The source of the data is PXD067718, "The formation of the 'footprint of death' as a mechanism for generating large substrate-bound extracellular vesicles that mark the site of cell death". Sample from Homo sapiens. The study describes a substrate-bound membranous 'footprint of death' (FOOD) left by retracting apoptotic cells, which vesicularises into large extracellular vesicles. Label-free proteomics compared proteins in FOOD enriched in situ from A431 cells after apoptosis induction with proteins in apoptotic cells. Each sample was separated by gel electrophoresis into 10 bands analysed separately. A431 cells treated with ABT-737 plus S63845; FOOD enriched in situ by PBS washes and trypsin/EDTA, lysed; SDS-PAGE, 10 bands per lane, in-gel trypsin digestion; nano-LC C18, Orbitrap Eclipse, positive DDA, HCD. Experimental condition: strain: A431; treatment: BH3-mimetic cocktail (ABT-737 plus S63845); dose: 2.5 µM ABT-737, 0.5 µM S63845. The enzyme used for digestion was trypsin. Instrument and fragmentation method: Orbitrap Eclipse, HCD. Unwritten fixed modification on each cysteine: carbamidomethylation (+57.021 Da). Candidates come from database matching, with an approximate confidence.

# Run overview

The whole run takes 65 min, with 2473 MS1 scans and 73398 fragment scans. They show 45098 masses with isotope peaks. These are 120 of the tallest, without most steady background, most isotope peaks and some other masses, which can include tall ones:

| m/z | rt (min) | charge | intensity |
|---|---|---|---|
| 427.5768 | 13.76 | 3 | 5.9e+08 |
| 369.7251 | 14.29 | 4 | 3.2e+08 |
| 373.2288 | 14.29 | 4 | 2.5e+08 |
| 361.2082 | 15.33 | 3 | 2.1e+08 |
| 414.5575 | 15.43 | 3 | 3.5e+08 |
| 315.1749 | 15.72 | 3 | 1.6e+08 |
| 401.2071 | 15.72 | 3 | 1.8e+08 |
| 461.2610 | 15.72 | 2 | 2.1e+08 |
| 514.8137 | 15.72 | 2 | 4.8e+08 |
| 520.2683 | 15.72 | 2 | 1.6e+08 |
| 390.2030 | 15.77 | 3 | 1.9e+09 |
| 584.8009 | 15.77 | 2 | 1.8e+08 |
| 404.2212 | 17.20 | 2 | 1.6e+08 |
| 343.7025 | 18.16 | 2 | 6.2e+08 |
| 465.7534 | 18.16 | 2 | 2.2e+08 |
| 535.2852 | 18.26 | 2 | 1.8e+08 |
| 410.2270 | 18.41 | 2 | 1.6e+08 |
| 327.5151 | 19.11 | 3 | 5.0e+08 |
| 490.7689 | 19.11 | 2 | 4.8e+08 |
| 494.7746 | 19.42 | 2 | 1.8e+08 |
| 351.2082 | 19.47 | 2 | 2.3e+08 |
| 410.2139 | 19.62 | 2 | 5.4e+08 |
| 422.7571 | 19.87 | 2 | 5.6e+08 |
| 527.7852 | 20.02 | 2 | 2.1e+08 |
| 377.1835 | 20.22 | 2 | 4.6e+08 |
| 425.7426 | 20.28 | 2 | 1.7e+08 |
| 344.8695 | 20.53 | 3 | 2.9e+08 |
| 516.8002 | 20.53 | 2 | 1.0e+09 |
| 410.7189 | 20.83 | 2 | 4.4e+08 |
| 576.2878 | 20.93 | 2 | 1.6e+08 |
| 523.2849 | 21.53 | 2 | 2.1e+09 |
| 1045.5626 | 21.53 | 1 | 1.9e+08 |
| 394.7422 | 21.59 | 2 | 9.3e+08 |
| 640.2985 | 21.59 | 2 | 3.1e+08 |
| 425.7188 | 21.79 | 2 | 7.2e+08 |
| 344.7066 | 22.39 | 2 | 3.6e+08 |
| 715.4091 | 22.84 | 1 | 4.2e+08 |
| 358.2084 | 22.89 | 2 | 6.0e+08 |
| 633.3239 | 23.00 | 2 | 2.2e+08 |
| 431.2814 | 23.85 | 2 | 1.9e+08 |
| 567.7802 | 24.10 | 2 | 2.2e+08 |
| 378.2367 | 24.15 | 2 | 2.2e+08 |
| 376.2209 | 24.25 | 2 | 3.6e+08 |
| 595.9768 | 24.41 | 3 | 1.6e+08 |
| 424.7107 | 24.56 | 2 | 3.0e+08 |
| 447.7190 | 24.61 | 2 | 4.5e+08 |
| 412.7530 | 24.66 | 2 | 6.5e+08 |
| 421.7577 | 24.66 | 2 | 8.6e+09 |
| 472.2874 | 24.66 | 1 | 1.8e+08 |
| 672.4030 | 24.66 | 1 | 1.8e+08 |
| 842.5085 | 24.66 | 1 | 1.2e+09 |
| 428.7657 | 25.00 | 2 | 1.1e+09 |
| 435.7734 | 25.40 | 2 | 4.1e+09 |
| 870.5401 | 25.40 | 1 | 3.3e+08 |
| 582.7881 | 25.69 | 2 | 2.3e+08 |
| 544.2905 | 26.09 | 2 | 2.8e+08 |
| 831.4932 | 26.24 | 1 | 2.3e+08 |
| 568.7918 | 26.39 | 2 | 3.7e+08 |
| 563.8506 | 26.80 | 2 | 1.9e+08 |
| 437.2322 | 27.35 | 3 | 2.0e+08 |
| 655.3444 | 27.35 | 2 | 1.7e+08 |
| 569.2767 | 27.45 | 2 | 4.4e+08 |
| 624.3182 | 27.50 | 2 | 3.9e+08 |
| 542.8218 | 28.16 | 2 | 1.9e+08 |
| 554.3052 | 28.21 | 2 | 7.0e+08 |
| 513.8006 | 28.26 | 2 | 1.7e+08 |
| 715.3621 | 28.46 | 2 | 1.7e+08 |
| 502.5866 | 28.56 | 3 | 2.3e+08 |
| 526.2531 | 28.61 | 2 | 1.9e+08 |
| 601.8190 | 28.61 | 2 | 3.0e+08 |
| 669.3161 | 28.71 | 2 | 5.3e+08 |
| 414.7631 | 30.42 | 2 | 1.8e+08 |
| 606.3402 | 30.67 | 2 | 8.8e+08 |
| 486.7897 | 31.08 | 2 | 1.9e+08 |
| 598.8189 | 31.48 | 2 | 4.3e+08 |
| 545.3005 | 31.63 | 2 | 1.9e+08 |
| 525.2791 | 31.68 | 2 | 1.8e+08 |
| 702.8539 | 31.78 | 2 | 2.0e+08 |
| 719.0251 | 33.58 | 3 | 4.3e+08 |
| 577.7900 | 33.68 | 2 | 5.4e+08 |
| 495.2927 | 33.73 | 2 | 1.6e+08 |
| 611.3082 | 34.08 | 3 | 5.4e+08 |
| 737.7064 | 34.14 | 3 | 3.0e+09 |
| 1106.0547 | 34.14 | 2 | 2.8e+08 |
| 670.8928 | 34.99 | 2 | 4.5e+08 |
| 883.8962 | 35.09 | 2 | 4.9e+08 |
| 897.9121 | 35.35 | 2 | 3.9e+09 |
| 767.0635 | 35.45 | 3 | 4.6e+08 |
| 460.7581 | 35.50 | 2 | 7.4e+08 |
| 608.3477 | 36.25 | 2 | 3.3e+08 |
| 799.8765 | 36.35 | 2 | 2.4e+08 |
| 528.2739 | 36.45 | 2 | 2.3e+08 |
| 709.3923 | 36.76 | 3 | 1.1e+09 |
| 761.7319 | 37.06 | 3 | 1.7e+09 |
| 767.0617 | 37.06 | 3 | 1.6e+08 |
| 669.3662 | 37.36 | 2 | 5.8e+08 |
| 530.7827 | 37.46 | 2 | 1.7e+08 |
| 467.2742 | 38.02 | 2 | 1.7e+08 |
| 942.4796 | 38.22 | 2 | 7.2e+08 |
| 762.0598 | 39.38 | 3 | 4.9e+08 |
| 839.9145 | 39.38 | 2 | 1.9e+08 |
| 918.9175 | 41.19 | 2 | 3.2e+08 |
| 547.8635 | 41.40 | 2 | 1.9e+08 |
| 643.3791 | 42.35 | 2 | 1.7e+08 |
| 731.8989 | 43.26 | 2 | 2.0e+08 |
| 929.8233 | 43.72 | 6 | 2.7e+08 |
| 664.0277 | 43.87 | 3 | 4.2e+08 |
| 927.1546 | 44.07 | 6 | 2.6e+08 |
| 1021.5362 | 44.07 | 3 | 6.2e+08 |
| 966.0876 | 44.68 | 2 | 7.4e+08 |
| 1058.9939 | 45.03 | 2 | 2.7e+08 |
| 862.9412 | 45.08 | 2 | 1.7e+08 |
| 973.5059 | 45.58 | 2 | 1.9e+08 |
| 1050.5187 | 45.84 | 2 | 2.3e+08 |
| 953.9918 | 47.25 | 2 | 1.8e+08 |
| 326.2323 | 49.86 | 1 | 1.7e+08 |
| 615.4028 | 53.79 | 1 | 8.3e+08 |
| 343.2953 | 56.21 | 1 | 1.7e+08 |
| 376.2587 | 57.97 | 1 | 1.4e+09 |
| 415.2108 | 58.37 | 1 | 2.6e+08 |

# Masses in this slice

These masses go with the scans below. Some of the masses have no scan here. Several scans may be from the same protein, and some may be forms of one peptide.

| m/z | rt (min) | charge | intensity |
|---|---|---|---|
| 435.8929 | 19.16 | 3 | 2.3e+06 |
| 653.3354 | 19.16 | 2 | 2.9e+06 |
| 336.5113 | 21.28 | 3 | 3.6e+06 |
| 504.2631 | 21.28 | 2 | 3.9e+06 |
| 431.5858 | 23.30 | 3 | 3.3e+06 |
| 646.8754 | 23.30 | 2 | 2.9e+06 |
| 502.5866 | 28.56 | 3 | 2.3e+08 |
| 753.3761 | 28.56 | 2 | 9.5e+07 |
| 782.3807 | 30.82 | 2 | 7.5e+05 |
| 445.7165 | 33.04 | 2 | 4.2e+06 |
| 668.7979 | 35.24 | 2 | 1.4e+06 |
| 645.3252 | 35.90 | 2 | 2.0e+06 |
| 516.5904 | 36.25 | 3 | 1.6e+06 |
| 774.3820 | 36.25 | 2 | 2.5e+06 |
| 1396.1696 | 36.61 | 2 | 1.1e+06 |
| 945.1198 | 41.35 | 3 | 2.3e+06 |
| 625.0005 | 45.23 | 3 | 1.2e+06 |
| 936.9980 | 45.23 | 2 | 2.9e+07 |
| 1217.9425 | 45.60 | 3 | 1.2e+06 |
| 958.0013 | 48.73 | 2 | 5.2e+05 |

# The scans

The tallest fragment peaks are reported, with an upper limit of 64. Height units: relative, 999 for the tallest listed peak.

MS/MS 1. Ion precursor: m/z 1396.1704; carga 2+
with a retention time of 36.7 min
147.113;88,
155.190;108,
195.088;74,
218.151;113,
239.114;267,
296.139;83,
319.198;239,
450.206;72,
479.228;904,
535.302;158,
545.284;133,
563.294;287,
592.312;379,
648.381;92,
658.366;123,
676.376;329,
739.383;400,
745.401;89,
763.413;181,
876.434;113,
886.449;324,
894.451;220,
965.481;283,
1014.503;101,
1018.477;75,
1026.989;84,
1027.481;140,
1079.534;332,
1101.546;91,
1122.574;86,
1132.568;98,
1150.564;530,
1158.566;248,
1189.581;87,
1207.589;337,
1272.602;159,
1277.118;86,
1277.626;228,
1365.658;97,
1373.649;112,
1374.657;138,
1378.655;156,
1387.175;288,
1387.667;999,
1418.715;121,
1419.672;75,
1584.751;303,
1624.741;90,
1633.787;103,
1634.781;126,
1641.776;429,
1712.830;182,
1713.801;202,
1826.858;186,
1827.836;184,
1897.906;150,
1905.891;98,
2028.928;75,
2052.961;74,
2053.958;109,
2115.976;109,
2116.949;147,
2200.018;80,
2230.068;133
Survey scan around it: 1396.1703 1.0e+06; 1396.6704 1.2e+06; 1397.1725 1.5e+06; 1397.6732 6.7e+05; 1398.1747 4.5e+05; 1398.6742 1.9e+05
Peak assignments: 147.113 (y1); 218.151 (y2); 319.198 (y3); 479.228 (y4); 592.312 (y5); 739.383 (y6); 886.449 (y7); 1014.503 (y8); 1101.546 (y9); 1158.566 (y10); 1272.602 (y11); 1373.649 (y12); 1584.751 (y14); 1641.776 (y15); 1712.830 (y16); 1826.858 (y17); 1897.906 (y18); 2028.928 (y19); 2115.976 (y20); 1277.118 (y25^2); 239.114 (b2); 296.139 (b3); 450.206 (b5); 563.294 (b6); 676.376 (b7); 763.413 (b8); 894.451 (b9); 965.481 (b10); 1079.534 (b11); 1150.564 (b12); 1207.589 (b13); 1633.787 (b17); 1905.891 (b20); 2052.961 (b21); 1026.989 (b21^2); 2200.018 (b22); 1624.741 (y15-17); 545.284 (b6-18); 658.366 (b7-18); 745.401 (b8-18); 876.434 (b9-18); 1132.568 (b12-18); 1189.581 (b13-18); 1018.477 (b21-17^2); 535.302 (a6); 648.381 (a7); 1122.574 (a12); 1387.175 (precursor-18^2); 1387.667 (precursor-17^2); 1277.626 (y25^2 iso1); 1374.657 (y12 iso1); 1634.781 (b17 iso1); 2053.958 (b21 iso1)
Suggested sequence: HTGPGILSMANAGPNTNGSQFFICTAK
Match confidence: 99%
From: Peptidyl-prolyl cis-trans isomerase A (PPIA, P62937)

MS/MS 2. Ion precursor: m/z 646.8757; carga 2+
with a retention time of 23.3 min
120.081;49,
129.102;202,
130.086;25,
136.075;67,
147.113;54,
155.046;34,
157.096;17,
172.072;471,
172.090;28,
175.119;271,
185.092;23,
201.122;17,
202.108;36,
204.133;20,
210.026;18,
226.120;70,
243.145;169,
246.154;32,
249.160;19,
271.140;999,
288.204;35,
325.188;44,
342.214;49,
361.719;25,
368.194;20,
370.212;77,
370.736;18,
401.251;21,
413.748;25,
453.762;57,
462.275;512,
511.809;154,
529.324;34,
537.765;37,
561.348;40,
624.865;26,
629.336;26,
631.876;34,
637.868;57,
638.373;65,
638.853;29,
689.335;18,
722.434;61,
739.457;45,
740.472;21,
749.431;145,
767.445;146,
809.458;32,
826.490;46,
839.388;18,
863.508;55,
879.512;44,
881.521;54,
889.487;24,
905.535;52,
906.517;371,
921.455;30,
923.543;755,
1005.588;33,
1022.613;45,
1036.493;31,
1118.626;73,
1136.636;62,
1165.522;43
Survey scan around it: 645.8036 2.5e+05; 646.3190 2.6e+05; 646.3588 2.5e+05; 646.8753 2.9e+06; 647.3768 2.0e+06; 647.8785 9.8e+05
Peak assignments: 175.119 (y1); 529.324 (y4); 739.457 (y6); 826.490 (y7); 413.748 (y7^2); 923.543 (y8); 462.275 (y8^2); 1022.613 (y9); 511.809 (y9^2); 561.348 (y10^2); 172.072 (b2); 271.140 (b3); 370.212 (b4); 1118.626 (b11); 722.434 (y6-17); 361.719 (y6-17^2); 809.458 (y7-17); 905.535 (y8-18); 906.517 (y8-17); 453.762 (y8-17^2); 1005.588 (y9-17); 155.046 (b2-17); 243.145 (a3); 342.214 (a4); 637.868 (precursor-18^2); 157.096 (internal PS-28); 185.092 (internal PS); 638.373 (precursor-18^2 iso1)
Suggested sequence: GNVVPSPLPTRR
Match confidence: 99%
From: Calcium-regulated heat-stable protein 1 (CARHSP1, Q9Y2V2)

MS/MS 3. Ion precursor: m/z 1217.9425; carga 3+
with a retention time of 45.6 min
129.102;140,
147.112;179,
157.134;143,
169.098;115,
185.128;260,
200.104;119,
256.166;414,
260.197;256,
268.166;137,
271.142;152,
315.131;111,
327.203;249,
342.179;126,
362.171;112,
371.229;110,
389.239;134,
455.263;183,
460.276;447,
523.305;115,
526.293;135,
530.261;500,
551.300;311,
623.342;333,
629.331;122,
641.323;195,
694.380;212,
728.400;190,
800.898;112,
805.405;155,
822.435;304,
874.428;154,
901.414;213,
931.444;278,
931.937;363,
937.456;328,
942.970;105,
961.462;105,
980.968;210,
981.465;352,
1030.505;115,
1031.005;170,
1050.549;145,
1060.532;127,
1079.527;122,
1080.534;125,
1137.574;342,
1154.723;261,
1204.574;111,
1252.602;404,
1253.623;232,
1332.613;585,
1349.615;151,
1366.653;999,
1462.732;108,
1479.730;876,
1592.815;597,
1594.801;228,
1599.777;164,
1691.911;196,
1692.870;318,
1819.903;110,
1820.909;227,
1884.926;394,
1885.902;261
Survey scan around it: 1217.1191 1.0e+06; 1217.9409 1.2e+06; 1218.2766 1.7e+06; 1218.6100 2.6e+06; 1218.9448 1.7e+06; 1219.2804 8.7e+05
Peak assignments: 147.112 (y1); 260.197 (y2); 389.239 (y3); 460.276 (y4); 623.342 (y5); 694.380 (y6); 822.435 (y7); 937.456 (y8); 1050.549 (y9); 1137.574 (y10); 1252.602 (y11); 1366.653 (y12); 1479.730 (y13); 1592.815 (y14); 1691.911 (y15); 185.128 (b2); 256.166 (b3); 327.203 (b4); 455.263 (b5); 526.293 (b6); 641.323 (b7); 901.414 (b9); 1332.613 (b13); 1599.777 (b16); 931.444 (b18^2); 980.968 (b19^2); 1030.505 (b20^2); 129.102 (y1-18); 371.229 (y3-18); 805.405 (y7-17); 1349.615 (y12-17); 1462.732 (y13-17); 157.134 (a2); 200.104 (internal AQ); 268.166 (internal PGL); 271.142 (internal AAQ); 315.131 (internal QAD); 342.179 (internal AAAQ); 362.171 (internal FDV); 530.261 (internal PGLFD); 629.331 (internal PGLFDV); 981.465 (b19^2 iso1); 1031.005 (b20^2 iso1)
Suggested sequence: LAAAQADMESSKEPGLFDVVIINDSLDQAYAELK
Match confidence: 99%
From: Guanylate kinase (GUK1, Q16774)

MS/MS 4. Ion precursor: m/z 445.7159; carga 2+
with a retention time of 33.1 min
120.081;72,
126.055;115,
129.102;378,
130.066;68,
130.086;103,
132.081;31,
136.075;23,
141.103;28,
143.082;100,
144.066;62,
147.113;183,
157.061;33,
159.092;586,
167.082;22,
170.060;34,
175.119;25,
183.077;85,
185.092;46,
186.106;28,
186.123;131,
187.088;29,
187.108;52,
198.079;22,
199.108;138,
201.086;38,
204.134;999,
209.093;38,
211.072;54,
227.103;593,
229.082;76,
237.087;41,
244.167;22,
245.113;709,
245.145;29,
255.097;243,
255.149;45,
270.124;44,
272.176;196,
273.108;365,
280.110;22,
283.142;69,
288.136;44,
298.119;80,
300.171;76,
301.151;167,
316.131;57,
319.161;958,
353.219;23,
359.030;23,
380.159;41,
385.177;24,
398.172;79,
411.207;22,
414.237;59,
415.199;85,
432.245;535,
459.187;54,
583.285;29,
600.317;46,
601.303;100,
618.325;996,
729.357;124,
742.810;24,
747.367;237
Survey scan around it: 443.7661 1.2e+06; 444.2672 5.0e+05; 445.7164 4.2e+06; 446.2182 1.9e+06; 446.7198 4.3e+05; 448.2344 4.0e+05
Peak assignments: 147.113 (y1); 204.134 (y2); 319.161 (y3); 432.245 (y4); 618.325 (y5); 747.367 (y6); 144.066 (b1); 273.108 (b2); 459.187 (b3); 129.102 (y1-18); 130.086 (y1-17); 186.123 (y2-18); 187.108 (y2-17); 301.151 (y3-18); 414.237 (y4-18); 600.317 (y5-18); 601.303 (y5-17); 729.357 (y6-18); 255.097 (b2-18); 245.113 (a2); 272.176 (internal WL-28); 288.136 (internal EW-28); 298.119 (internal EW-18); 300.171 (internal WL); 316.131 (internal EW); 415.199 (internal WLD); 159.092 (imm(W))
Suggested sequence: [Acetyl]-TEWLDGK
Match confidence: 90%
From: Peptidyl-prolyl cis-trans isomerase A (PPIA, P62937) (or a close relative)

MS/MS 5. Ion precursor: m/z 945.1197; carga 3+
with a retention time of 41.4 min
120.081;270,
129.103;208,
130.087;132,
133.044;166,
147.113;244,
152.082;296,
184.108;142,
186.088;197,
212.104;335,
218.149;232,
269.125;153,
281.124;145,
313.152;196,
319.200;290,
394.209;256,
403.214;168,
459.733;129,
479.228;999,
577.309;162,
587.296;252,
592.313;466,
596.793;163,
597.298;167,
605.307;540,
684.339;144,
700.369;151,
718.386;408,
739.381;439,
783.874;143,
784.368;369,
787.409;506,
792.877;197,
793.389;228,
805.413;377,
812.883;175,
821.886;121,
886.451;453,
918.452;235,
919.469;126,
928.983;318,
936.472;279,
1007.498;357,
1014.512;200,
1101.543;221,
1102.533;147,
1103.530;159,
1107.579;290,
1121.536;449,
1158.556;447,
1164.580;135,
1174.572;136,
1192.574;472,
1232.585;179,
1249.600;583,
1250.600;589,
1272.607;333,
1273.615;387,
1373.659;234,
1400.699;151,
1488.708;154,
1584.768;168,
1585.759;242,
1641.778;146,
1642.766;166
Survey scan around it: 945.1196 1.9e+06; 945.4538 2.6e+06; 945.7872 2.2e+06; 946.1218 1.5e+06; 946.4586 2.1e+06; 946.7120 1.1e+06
Against scan 1, this peptide measures about 42.01 Da heavier. Recurring here: that scan's y7, y8, y9, y10, y11, y12, y14 and y15. Shifted by that mass: scan 1's b2 to 281.124, b6 to 605.307, b7 to 718.386, b8 to 805.413, b9 to 936.472.
Peak assignments: 147.113 (y1); 218.149 (y2); 319.200 (y3); 479.228 (y4); 592.313 (y5); 739.381 (y6); 886.451 (y7); 1014.512 (y8); 1101.543 (y9); 1158.556 (y10); 1272.607 (y11); 1373.659 (y12); 1584.768 (y14); 792.877 (y14^2); 1641.778 (y15); 281.124 (b2); 605.307 (b6); 718.386 (b7); 805.413 (b8); 403.214 (b8^2); 936.472 (b9); 1007.498 (b10); 1121.536 (b11); 1192.574 (b12); 596.793 (b12^2); 1249.600 (b13); 129.103 (y1-18); 130.087 (y1-17); 783.874 (y14-18^2); 784.368 (y14-17^2); 812.883 (y15-17^2); 587.296 (b6-18); 700.369 (b7-18); 787.409 (b8-18); 394.209 (b8-18^2); 918.452 (b9-18); 459.733 (b9-18^2); 1103.530 (b11-18); 1174.572 (b12-18); 1232.585 (b13-17); 152.082 (a1); 577.309 (a6); 1164.580 (a12); 184.108 (internal PN-28); 186.088 (internal AN); 212.104 (internal PN); 269.125 (internal GPN); 313.152 (internal PNT); 120.081 (imm(F)); 133.044 (imm(C(cam))); 597.298 (b12^2 iso1); 1250.600 (b13 iso1); 1273.615 (y11 iso1); 1585.759 (y14 iso1)
Suggested sequence: [Acetyl]-HTGPGILSMANAGPNTNGSQFFICTAK
Match confidence: 75%
From: Peptidyl-prolyl cis-trans isomerase A (PPIA, P62937), if the peptide is right

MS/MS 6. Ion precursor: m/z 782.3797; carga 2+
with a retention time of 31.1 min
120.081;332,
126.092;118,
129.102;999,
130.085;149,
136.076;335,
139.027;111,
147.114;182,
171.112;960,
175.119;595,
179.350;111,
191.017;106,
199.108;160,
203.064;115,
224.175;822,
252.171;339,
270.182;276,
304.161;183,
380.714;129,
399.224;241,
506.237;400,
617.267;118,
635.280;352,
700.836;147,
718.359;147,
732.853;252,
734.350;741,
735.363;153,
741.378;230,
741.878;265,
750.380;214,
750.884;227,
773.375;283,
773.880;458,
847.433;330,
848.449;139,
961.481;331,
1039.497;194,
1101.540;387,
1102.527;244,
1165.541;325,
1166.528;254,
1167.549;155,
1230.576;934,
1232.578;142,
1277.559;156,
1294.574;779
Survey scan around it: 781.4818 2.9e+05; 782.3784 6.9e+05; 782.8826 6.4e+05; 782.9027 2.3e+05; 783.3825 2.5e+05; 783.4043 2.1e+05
Peak assignments: 175.119 (y1); 304.161 (y2); 506.237 (y4); 635.280 (y5); 734.350 (y6); 847.433 (y7); 961.481 (y8); 1165.541 (y10); 1294.574 (y11); 270.182 (b2); 399.224 (b3); 617.267 (y5-18); 1101.540 (y10-64); 1230.576 (y11-64); 1277.559 (y11-17); 252.171 (b2-18); 750.380 (precursor-64^2); 773.375 (precursor-18^2); 750.884 (precursor-64^2 iso1); 773.880 (precursor-18^2 iso1)
Suggested sequence: [Acetyl]-VKEGM[Oxidation]NIVEAMER
Match confidence: 90%
From: Peptidyl-prolyl cis-trans isomerase A (PPIA, P62937)

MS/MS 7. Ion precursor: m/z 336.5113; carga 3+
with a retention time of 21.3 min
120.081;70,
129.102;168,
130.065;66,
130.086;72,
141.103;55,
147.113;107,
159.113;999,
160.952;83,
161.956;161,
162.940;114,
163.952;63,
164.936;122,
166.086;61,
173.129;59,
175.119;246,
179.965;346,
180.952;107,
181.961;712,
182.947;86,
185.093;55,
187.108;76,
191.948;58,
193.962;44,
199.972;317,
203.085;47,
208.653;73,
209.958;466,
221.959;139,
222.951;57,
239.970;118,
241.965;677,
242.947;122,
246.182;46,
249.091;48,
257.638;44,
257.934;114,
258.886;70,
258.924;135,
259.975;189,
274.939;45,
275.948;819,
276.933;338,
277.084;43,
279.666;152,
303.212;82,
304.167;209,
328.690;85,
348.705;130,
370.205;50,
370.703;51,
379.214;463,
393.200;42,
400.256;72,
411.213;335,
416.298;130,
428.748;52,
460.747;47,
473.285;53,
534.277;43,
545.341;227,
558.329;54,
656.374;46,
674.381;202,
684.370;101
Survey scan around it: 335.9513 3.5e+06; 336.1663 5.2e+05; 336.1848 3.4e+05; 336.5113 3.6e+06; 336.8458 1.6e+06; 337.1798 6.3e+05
Peak assignments: 175.119 (y1); 303.212 (y2); 416.298 (y3); 208.653 (y3^2); 545.341 (y4); 674.381 (y5); 411.213 (y6^2); 460.747 (y7^2); 187.108 (b2); 656.374 (y5-18); 328.690 (y5-18^2); 379.214 (y6-64^2); 428.748 (y7-64^2); 159.113 (a2)
Suggested sequence: SVM[Oxidation]EELKR
Match confidence: 99%
From: Protein mago nashi homolog 2 (MAGOHB, Q96A72) (or a close relative)

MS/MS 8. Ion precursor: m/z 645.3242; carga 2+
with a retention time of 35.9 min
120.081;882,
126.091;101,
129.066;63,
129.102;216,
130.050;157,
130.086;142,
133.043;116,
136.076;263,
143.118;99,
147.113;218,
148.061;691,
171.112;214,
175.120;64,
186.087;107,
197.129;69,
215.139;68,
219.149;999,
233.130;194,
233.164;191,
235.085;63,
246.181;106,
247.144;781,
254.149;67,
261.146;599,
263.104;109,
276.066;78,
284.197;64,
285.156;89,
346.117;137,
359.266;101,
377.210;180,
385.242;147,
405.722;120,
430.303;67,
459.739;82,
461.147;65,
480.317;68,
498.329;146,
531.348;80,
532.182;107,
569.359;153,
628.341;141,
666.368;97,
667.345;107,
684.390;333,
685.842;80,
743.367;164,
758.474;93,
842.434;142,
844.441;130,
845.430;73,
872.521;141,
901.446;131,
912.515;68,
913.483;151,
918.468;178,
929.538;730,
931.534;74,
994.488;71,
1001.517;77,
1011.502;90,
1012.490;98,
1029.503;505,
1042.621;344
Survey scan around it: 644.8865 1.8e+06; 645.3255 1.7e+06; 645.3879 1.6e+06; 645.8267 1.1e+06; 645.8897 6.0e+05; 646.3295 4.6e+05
Peak assignments: 148.061 (y1); 261.146 (y2); 171.112 (b1); 284.197 (b2); 385.242 (b3); 498.329 (b4); 569.359 (b5); 684.390 (b6); 901.446 (b8); 1029.503 (b9); 130.050 (y1-18); 480.317 (b4-18); 1011.502 (b9-18); 143.118 (a1); 346.117 (internal CGQ); 461.147 (internal DCGQ); 133.043 (imm(C(cam)))
Suggested sequence: [Acetyl]-KITIADCGQLE
Match confidence: 85%
From: Peptidyl-prolyl cis-trans isomerase A (PPIA, P62937)

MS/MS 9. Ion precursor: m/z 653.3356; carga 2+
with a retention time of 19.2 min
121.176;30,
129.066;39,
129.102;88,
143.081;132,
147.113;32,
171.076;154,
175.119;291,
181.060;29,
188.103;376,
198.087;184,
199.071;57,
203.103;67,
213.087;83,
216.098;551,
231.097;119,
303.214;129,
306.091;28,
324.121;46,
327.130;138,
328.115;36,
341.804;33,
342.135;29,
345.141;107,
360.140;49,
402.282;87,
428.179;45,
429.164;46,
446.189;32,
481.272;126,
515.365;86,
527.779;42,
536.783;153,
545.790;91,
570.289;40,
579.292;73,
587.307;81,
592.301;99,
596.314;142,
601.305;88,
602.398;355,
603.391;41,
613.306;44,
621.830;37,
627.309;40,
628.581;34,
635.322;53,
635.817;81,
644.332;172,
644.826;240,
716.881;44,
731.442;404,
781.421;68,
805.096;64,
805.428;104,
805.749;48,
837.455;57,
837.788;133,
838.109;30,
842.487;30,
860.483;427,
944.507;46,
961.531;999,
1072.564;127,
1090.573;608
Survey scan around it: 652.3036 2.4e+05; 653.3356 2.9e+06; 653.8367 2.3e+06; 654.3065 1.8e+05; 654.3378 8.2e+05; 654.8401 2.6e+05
Peak assignments: 175.119 (y1); 303.214 (y2); 402.282 (y3); 515.365 (y4); 602.398 (y5); 731.442 (y6); 860.483 (y7); 961.531 (y8); 481.272 (y8^2); 1090.573 (y9); 545.790 (y9^2); 596.314 (y10^2); 216.098 (b2); 345.141 (b3); 446.189 (b4); 944.507 (y8-17); 1072.564 (y9-18); 536.783 (y9-18^2); 587.307 (y10-18^2); 198.087 (b2-18); 199.071 (b2-17); 327.130 (b3-18); 328.115 (b3-17); 428.179 (b4-18); 429.164 (b4-17); 188.103 (a2); 644.332 (precursor-18^2); 644.826 (precursor-17^2); 203.103 (internal TE-28); 213.087 (internal TE-18); 231.097 (internal TE); 360.140 (internal ETE)
Suggested sequence: NTETEESLVKR
Match confidence: 99%
From: Guanylate kinase (GUK1, Q16774)

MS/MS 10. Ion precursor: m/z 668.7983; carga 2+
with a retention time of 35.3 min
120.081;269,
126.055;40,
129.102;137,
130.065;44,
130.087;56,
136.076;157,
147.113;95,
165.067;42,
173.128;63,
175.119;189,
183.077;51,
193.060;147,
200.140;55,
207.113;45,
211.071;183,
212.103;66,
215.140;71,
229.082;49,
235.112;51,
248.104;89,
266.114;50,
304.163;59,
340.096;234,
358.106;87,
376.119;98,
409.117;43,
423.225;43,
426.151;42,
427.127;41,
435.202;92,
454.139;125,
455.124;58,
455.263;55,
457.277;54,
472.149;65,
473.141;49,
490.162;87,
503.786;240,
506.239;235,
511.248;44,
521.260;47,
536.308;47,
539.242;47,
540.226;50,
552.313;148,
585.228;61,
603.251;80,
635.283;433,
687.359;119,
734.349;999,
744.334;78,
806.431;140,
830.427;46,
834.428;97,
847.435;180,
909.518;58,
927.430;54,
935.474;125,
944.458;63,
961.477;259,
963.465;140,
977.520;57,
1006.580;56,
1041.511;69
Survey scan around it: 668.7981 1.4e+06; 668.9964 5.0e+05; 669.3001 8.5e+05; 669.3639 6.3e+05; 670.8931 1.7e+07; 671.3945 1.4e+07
Compared with scan 6, the neutral mass is about 227.16 Da lighter. Shared peaks include scan 6's y1, y2, y4, y5, y6, y7 and y8.
Peak assignments: 175.119 (y1); 304.163 (y2); 435.202 (y3); 506.239 (y4); 635.283 (y5); 734.349 (y6); 847.435 (y7); 961.477 (y8); 229.082 (b2); 376.119 (b3); 490.162 (b4); 603.251 (b5); 944.458 (y8-17); 211.071 (b2-18); 358.106 (b3-18); 472.149 (b4-18); 585.228 (b5-18)
Suggested sequence: [Acetyl]-EGM[Oxidation]NIVEAMER
Match confidence: 70%
From: Peptidyl-prolyl cis-trans isomerase A (PPIA, P62937), if the peptide is right

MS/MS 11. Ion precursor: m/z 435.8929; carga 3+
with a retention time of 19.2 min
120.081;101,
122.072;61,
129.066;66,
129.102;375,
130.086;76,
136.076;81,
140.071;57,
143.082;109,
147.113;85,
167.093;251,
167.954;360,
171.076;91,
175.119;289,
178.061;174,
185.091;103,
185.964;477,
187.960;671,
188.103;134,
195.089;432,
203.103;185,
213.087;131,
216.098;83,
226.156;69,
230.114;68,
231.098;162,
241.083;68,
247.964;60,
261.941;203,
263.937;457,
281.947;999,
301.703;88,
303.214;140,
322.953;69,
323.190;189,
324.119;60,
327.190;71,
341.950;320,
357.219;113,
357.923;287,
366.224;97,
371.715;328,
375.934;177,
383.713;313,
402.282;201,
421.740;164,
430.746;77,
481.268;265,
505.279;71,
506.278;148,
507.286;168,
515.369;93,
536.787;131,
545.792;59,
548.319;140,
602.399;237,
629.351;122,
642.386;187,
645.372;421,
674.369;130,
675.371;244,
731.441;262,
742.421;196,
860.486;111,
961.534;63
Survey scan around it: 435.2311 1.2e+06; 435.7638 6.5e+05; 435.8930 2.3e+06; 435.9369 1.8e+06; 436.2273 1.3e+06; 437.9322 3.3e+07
The same neutral mass as scan 9, in a different charge state and at about the same time. The peaks in common include scan 9's y3, y4, y5, y6, y7, y8, y8^2 and y9^2.
Peak assignments: 175.119 (y1); 303.214 (y2); 402.282 (y3); 515.369 (y4); 602.399 (y5); 301.703 (y5^2); 731.441 (y6); 366.224 (y6^2); 860.486 (y7); 430.746 (y7^2); 961.534 (y8); 481.268 (y8^2); 545.792 (y9^2); 216.098 (b2); 357.219 (y6-18^2); 421.740 (y7-18^2); 536.787 (y9-18^2); 188.103 (a2)
Suggested sequence: NTETEESLVKR
Match confidence: 99%
From: Guanylate kinase (GUK1, Q16774)

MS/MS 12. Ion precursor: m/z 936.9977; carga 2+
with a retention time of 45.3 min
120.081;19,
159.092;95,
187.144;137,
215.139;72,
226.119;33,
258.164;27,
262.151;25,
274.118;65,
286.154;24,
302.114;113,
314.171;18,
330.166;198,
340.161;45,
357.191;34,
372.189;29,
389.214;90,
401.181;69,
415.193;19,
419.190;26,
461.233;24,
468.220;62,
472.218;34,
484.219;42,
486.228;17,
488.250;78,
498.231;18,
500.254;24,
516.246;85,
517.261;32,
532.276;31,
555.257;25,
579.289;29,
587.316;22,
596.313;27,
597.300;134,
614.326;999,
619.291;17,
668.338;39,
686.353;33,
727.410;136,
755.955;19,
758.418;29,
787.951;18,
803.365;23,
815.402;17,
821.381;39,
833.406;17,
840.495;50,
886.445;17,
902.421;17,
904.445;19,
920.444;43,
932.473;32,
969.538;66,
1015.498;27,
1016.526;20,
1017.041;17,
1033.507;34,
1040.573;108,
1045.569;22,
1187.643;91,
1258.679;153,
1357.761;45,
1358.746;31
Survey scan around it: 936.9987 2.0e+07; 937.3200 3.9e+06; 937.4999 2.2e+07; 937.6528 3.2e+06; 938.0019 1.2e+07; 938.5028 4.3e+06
Peak assignments: 389.214 (y3); 614.326 (y5); 727.410 (y6); 840.495 (y7); 969.538 (y8); 1040.573 (y9); 1187.643 (y10); 1258.679 (y11); 215.139 (b2); 330.166 (b3); 516.246 (b4); 686.353 (b6); 1033.507 (b9); 372.189 (y3-17); 498.231 (b4-18); 597.300 (b5-18); 668.338 (b6-18); 815.402 (b7-18); 886.445 (b8-18); 1015.498 (b9-18); 187.144 (a2); 488.250 (a4); 226.119 (internal PQ); 274.118 (internal DW-28); 286.154 (internal WV); 302.114 (internal DW); 314.171 (internal AEI); 340.161 (internal PQN); 357.191 (internal WVA); 401.181 (internal DWV); 419.190 (internal AFAE); 468.220 (internal PQNQ); 472.218 (internal DWVA); 120.081 (imm(F)); 159.092 (imm(W))
Suggested sequence: TIDWVAFAEIIPQNQK
Match confidence: 99%
From: ATP synthase peripheral stalk subunit d, mitochondrial (ATP5PD, O75947)

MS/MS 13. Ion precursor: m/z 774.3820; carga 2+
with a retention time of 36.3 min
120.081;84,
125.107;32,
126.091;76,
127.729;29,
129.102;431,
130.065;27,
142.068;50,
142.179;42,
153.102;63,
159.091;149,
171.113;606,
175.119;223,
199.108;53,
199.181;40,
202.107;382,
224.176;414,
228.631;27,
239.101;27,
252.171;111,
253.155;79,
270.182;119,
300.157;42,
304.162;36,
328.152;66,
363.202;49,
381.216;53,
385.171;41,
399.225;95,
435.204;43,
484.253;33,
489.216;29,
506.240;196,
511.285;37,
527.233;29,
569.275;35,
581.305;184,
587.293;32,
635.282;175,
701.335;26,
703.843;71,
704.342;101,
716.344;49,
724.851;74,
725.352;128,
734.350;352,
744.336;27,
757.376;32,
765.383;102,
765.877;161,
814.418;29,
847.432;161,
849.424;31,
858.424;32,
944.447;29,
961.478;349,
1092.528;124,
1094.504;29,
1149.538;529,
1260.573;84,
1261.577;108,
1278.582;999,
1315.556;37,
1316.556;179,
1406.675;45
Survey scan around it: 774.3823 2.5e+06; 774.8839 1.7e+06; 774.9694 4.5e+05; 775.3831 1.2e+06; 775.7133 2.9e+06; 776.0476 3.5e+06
Compared with scan 6, the neutral mass is about 16.00 Da lighter. Shared peaks include scan 6's b3, y1, y2, y4, y5, y6, y7 and y8. Shifted by that mass: scan 6's y10 to 1149.538, y11 to 1278.582.
Peak assignments: 175.119 (y1); 304.162 (y2); 435.204 (y3); 506.240 (y4); 635.282 (y5); 734.350 (y6); 847.432 (y7); 961.478 (y8); 1092.528 (y9); 1149.538 (y10); 1278.582 (y11); 1406.675 (y12); 703.843 (y12^2); 270.182 (b2); 399.225 (b3); 587.293 (b5); 701.335 (b6); 814.418 (b7); 489.216 (y4-17); 716.344 (y6-18); 944.447 (y8-17); 1260.573 (y11-18); 252.171 (b2-18); 253.155 (b2-17); 381.216 (b3-18); 569.275 (b5-18); 765.383 (precursor-18^2); 765.877 (precursor-17^2); 300.157 (internal VEA); 704.342 (y12^2 iso1); 1261.577 (y11-18 iso1)
Suggested sequence: [Acetyl]-VKEGMNIVEAMER
Match confidence: 85%
From: Peptidyl-prolyl cis-trans isomerase A (PPIA, P62937)

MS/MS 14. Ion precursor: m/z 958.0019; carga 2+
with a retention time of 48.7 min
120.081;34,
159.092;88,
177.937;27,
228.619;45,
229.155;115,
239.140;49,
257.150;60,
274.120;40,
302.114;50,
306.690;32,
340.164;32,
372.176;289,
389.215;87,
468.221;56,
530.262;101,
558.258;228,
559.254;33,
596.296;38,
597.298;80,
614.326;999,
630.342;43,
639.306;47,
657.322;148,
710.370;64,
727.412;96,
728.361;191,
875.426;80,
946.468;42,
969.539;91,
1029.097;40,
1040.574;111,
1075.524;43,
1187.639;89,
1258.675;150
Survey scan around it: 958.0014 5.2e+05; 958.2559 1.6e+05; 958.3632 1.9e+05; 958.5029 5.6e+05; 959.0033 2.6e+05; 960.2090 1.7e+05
Relative to scan 12, this peptide measures about 42.01 Da heavier. Recurring here: that scan's y3, y5, y6, y8, y9, y10 and y11. Shifted by that mass: scan 12's b2 to 257.150, b3 to 372.176, b4 to 558.258, b6 to 728.361, b9 to 1075.524.
Peak assignments: 389.215 (y3); 614.326 (y5); 727.412 (y6); 969.539 (y8); 1040.574 (y9); 1187.639 (y10); 1258.675 (y11); 257.150 (b2); 372.176 (b3); 558.258 (b4); 657.322 (b5); 728.361 (b6); 875.426 (b7); 946.468 (b8); 1075.524 (b9); 597.298 (y5-17); 710.370 (y6-17); 239.140 (b2-18); 639.306 (b5-18); 229.155 (a2); 530.262 (a4); 274.120 (internal DW-28); 302.114 (internal DW); 340.164 (internal PQN); 468.221 (internal PQNQ); 120.081 (imm(F)); 159.092 (imm(W))
Suggested sequence: [Acetyl]-TIDWVAFAEIIPQNQK
Match confidence: 90%
From: ATP synthase peripheral stalk subunit d, mitochondrial (ATP5PD, O75947)

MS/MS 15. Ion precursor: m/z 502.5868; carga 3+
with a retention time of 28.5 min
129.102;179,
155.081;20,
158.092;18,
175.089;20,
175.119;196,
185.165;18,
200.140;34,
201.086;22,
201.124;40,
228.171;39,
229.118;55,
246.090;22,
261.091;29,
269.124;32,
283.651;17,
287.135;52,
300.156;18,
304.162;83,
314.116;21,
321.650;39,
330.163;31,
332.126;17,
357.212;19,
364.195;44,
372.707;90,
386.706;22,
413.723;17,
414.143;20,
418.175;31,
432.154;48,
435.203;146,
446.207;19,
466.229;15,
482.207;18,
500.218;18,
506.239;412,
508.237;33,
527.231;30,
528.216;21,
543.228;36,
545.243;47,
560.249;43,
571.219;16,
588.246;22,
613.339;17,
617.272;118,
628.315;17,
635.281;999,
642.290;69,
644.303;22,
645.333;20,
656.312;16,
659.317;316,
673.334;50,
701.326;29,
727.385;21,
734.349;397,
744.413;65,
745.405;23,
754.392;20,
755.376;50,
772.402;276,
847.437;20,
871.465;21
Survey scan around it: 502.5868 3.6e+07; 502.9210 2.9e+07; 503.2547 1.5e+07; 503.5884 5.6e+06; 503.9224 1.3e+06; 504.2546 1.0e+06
Against scan 13, this peptide measures about 42.01 Da lighter. Shared peaks include that scan's y1, y2, y3, y4, y5, y6 and y7. Shifted by that mass: scan 13's b2 to 228.171, b3 to 357.212, b6 to 659.317, b7 to 772.402.
Peak assignments: 175.119 (y1); 304.162 (y2); 435.203 (y3); 506.239 (y4); 635.281 (y5); 734.349 (y6); 847.437 (y7); 228.171 (b2); 357.212 (b3); 659.317 (b6); 330.163 (b6^2); 772.402 (b7); 386.706 (b7^2); 871.465 (b8); 158.092 (y1-17); 287.135 (y2-17); 418.175 (y3-17); 617.272 (y5-18); 642.290 (b6-17); 321.650 (b6-17^2); 754.392 (b7-18); 755.376 (b7-17); 201.086 (internal EA); 201.124 (internal VE-28); 229.118 (internal VE); 246.090 (internal MN); 261.091 (internal ME); 300.156 (internal VEA); 314.116 (internal EAM-18); 332.126 (internal EAM); 432.154 (internal EGMN); 446.207 (internal KEGM)
Suggested sequence: VKEGMNIVEAMER
Match confidence: 95%
From: Peptidyl-prolyl cis-trans isomerase A (PPIA, P62937)

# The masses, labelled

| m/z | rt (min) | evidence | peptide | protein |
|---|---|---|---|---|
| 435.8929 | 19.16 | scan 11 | NTETEESLVKR | GUK1 |
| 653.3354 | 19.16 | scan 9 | NTETEESLVKR | GUK1 |
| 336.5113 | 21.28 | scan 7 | SVM[Oxidation]EELKR | MAGOHB (or a close relative) |
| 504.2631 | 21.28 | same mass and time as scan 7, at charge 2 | SVM[Oxidation]EELKR | MAGOHB (or a close relative) |
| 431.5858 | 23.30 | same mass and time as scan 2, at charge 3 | GNVVPSPLPTRR | CARHSP1 |
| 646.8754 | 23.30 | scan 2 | GNVVPSPLPTRR | CARHSP1 |
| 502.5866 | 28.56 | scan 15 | VKEGMNIVEAMER | PPIA |
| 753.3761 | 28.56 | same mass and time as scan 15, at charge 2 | VKEGMNIVEAMER | PPIA |
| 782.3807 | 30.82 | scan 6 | [Acetyl]-VKEGM[Oxidation]NIVEAMER | PPIA |
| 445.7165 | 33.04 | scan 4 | [Acetyl]-TEWLDGK | PPIA (or a close relative) |
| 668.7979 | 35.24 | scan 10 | [Acetyl]-EGM[Oxidation]NIVEAMER (uncertain) | PPIA, if the peptide is right |
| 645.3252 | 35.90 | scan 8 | [Acetyl]-KITIADCGQLE | PPIA |
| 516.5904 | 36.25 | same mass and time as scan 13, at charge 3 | [Acetyl]-VKEGMNIVEAMER | PPIA |
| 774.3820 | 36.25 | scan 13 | [Acetyl]-VKEGMNIVEAMER | PPIA |
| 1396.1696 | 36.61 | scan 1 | HTGPGILSMANAGPNTNGSQFFICTAK | PPIA |
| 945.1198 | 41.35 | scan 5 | [Acetyl]-HTGPGILSMANAGPNTNGSQFFICTAK (uncertain) | PPIA, if the peptide is right |
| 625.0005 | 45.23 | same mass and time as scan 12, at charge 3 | TIDWVAFAEIIPQNQK | ATP5PD |
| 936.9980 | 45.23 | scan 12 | TIDWVAFAEIIPQNQK | ATP5PD |
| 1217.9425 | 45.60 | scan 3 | LAAAQADMESSKEPGLFDVVIINDSLDQAYAELK | GUK1 |
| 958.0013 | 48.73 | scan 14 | [Acetyl]-TIDWVAFAEIIPQNQK | ATP5PD |

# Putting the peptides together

- Scans 1, 4, 6, 8, 13 and 15: 4 peptides of Peptidyl-prolyl cis-trans isomerase A (PPIA, P62937). These scans cover residues 92-125, 132-144 and 155-165 of its 165 residues. 1 of the peptides could also come from a close relative. Scans 5 and 10 may belong here too.
- Scans 3, 9 and 11: 2 peptides of Guanylate kinase (GUK1, Q16774). These scans cover residues 138-182 of its 197 residues.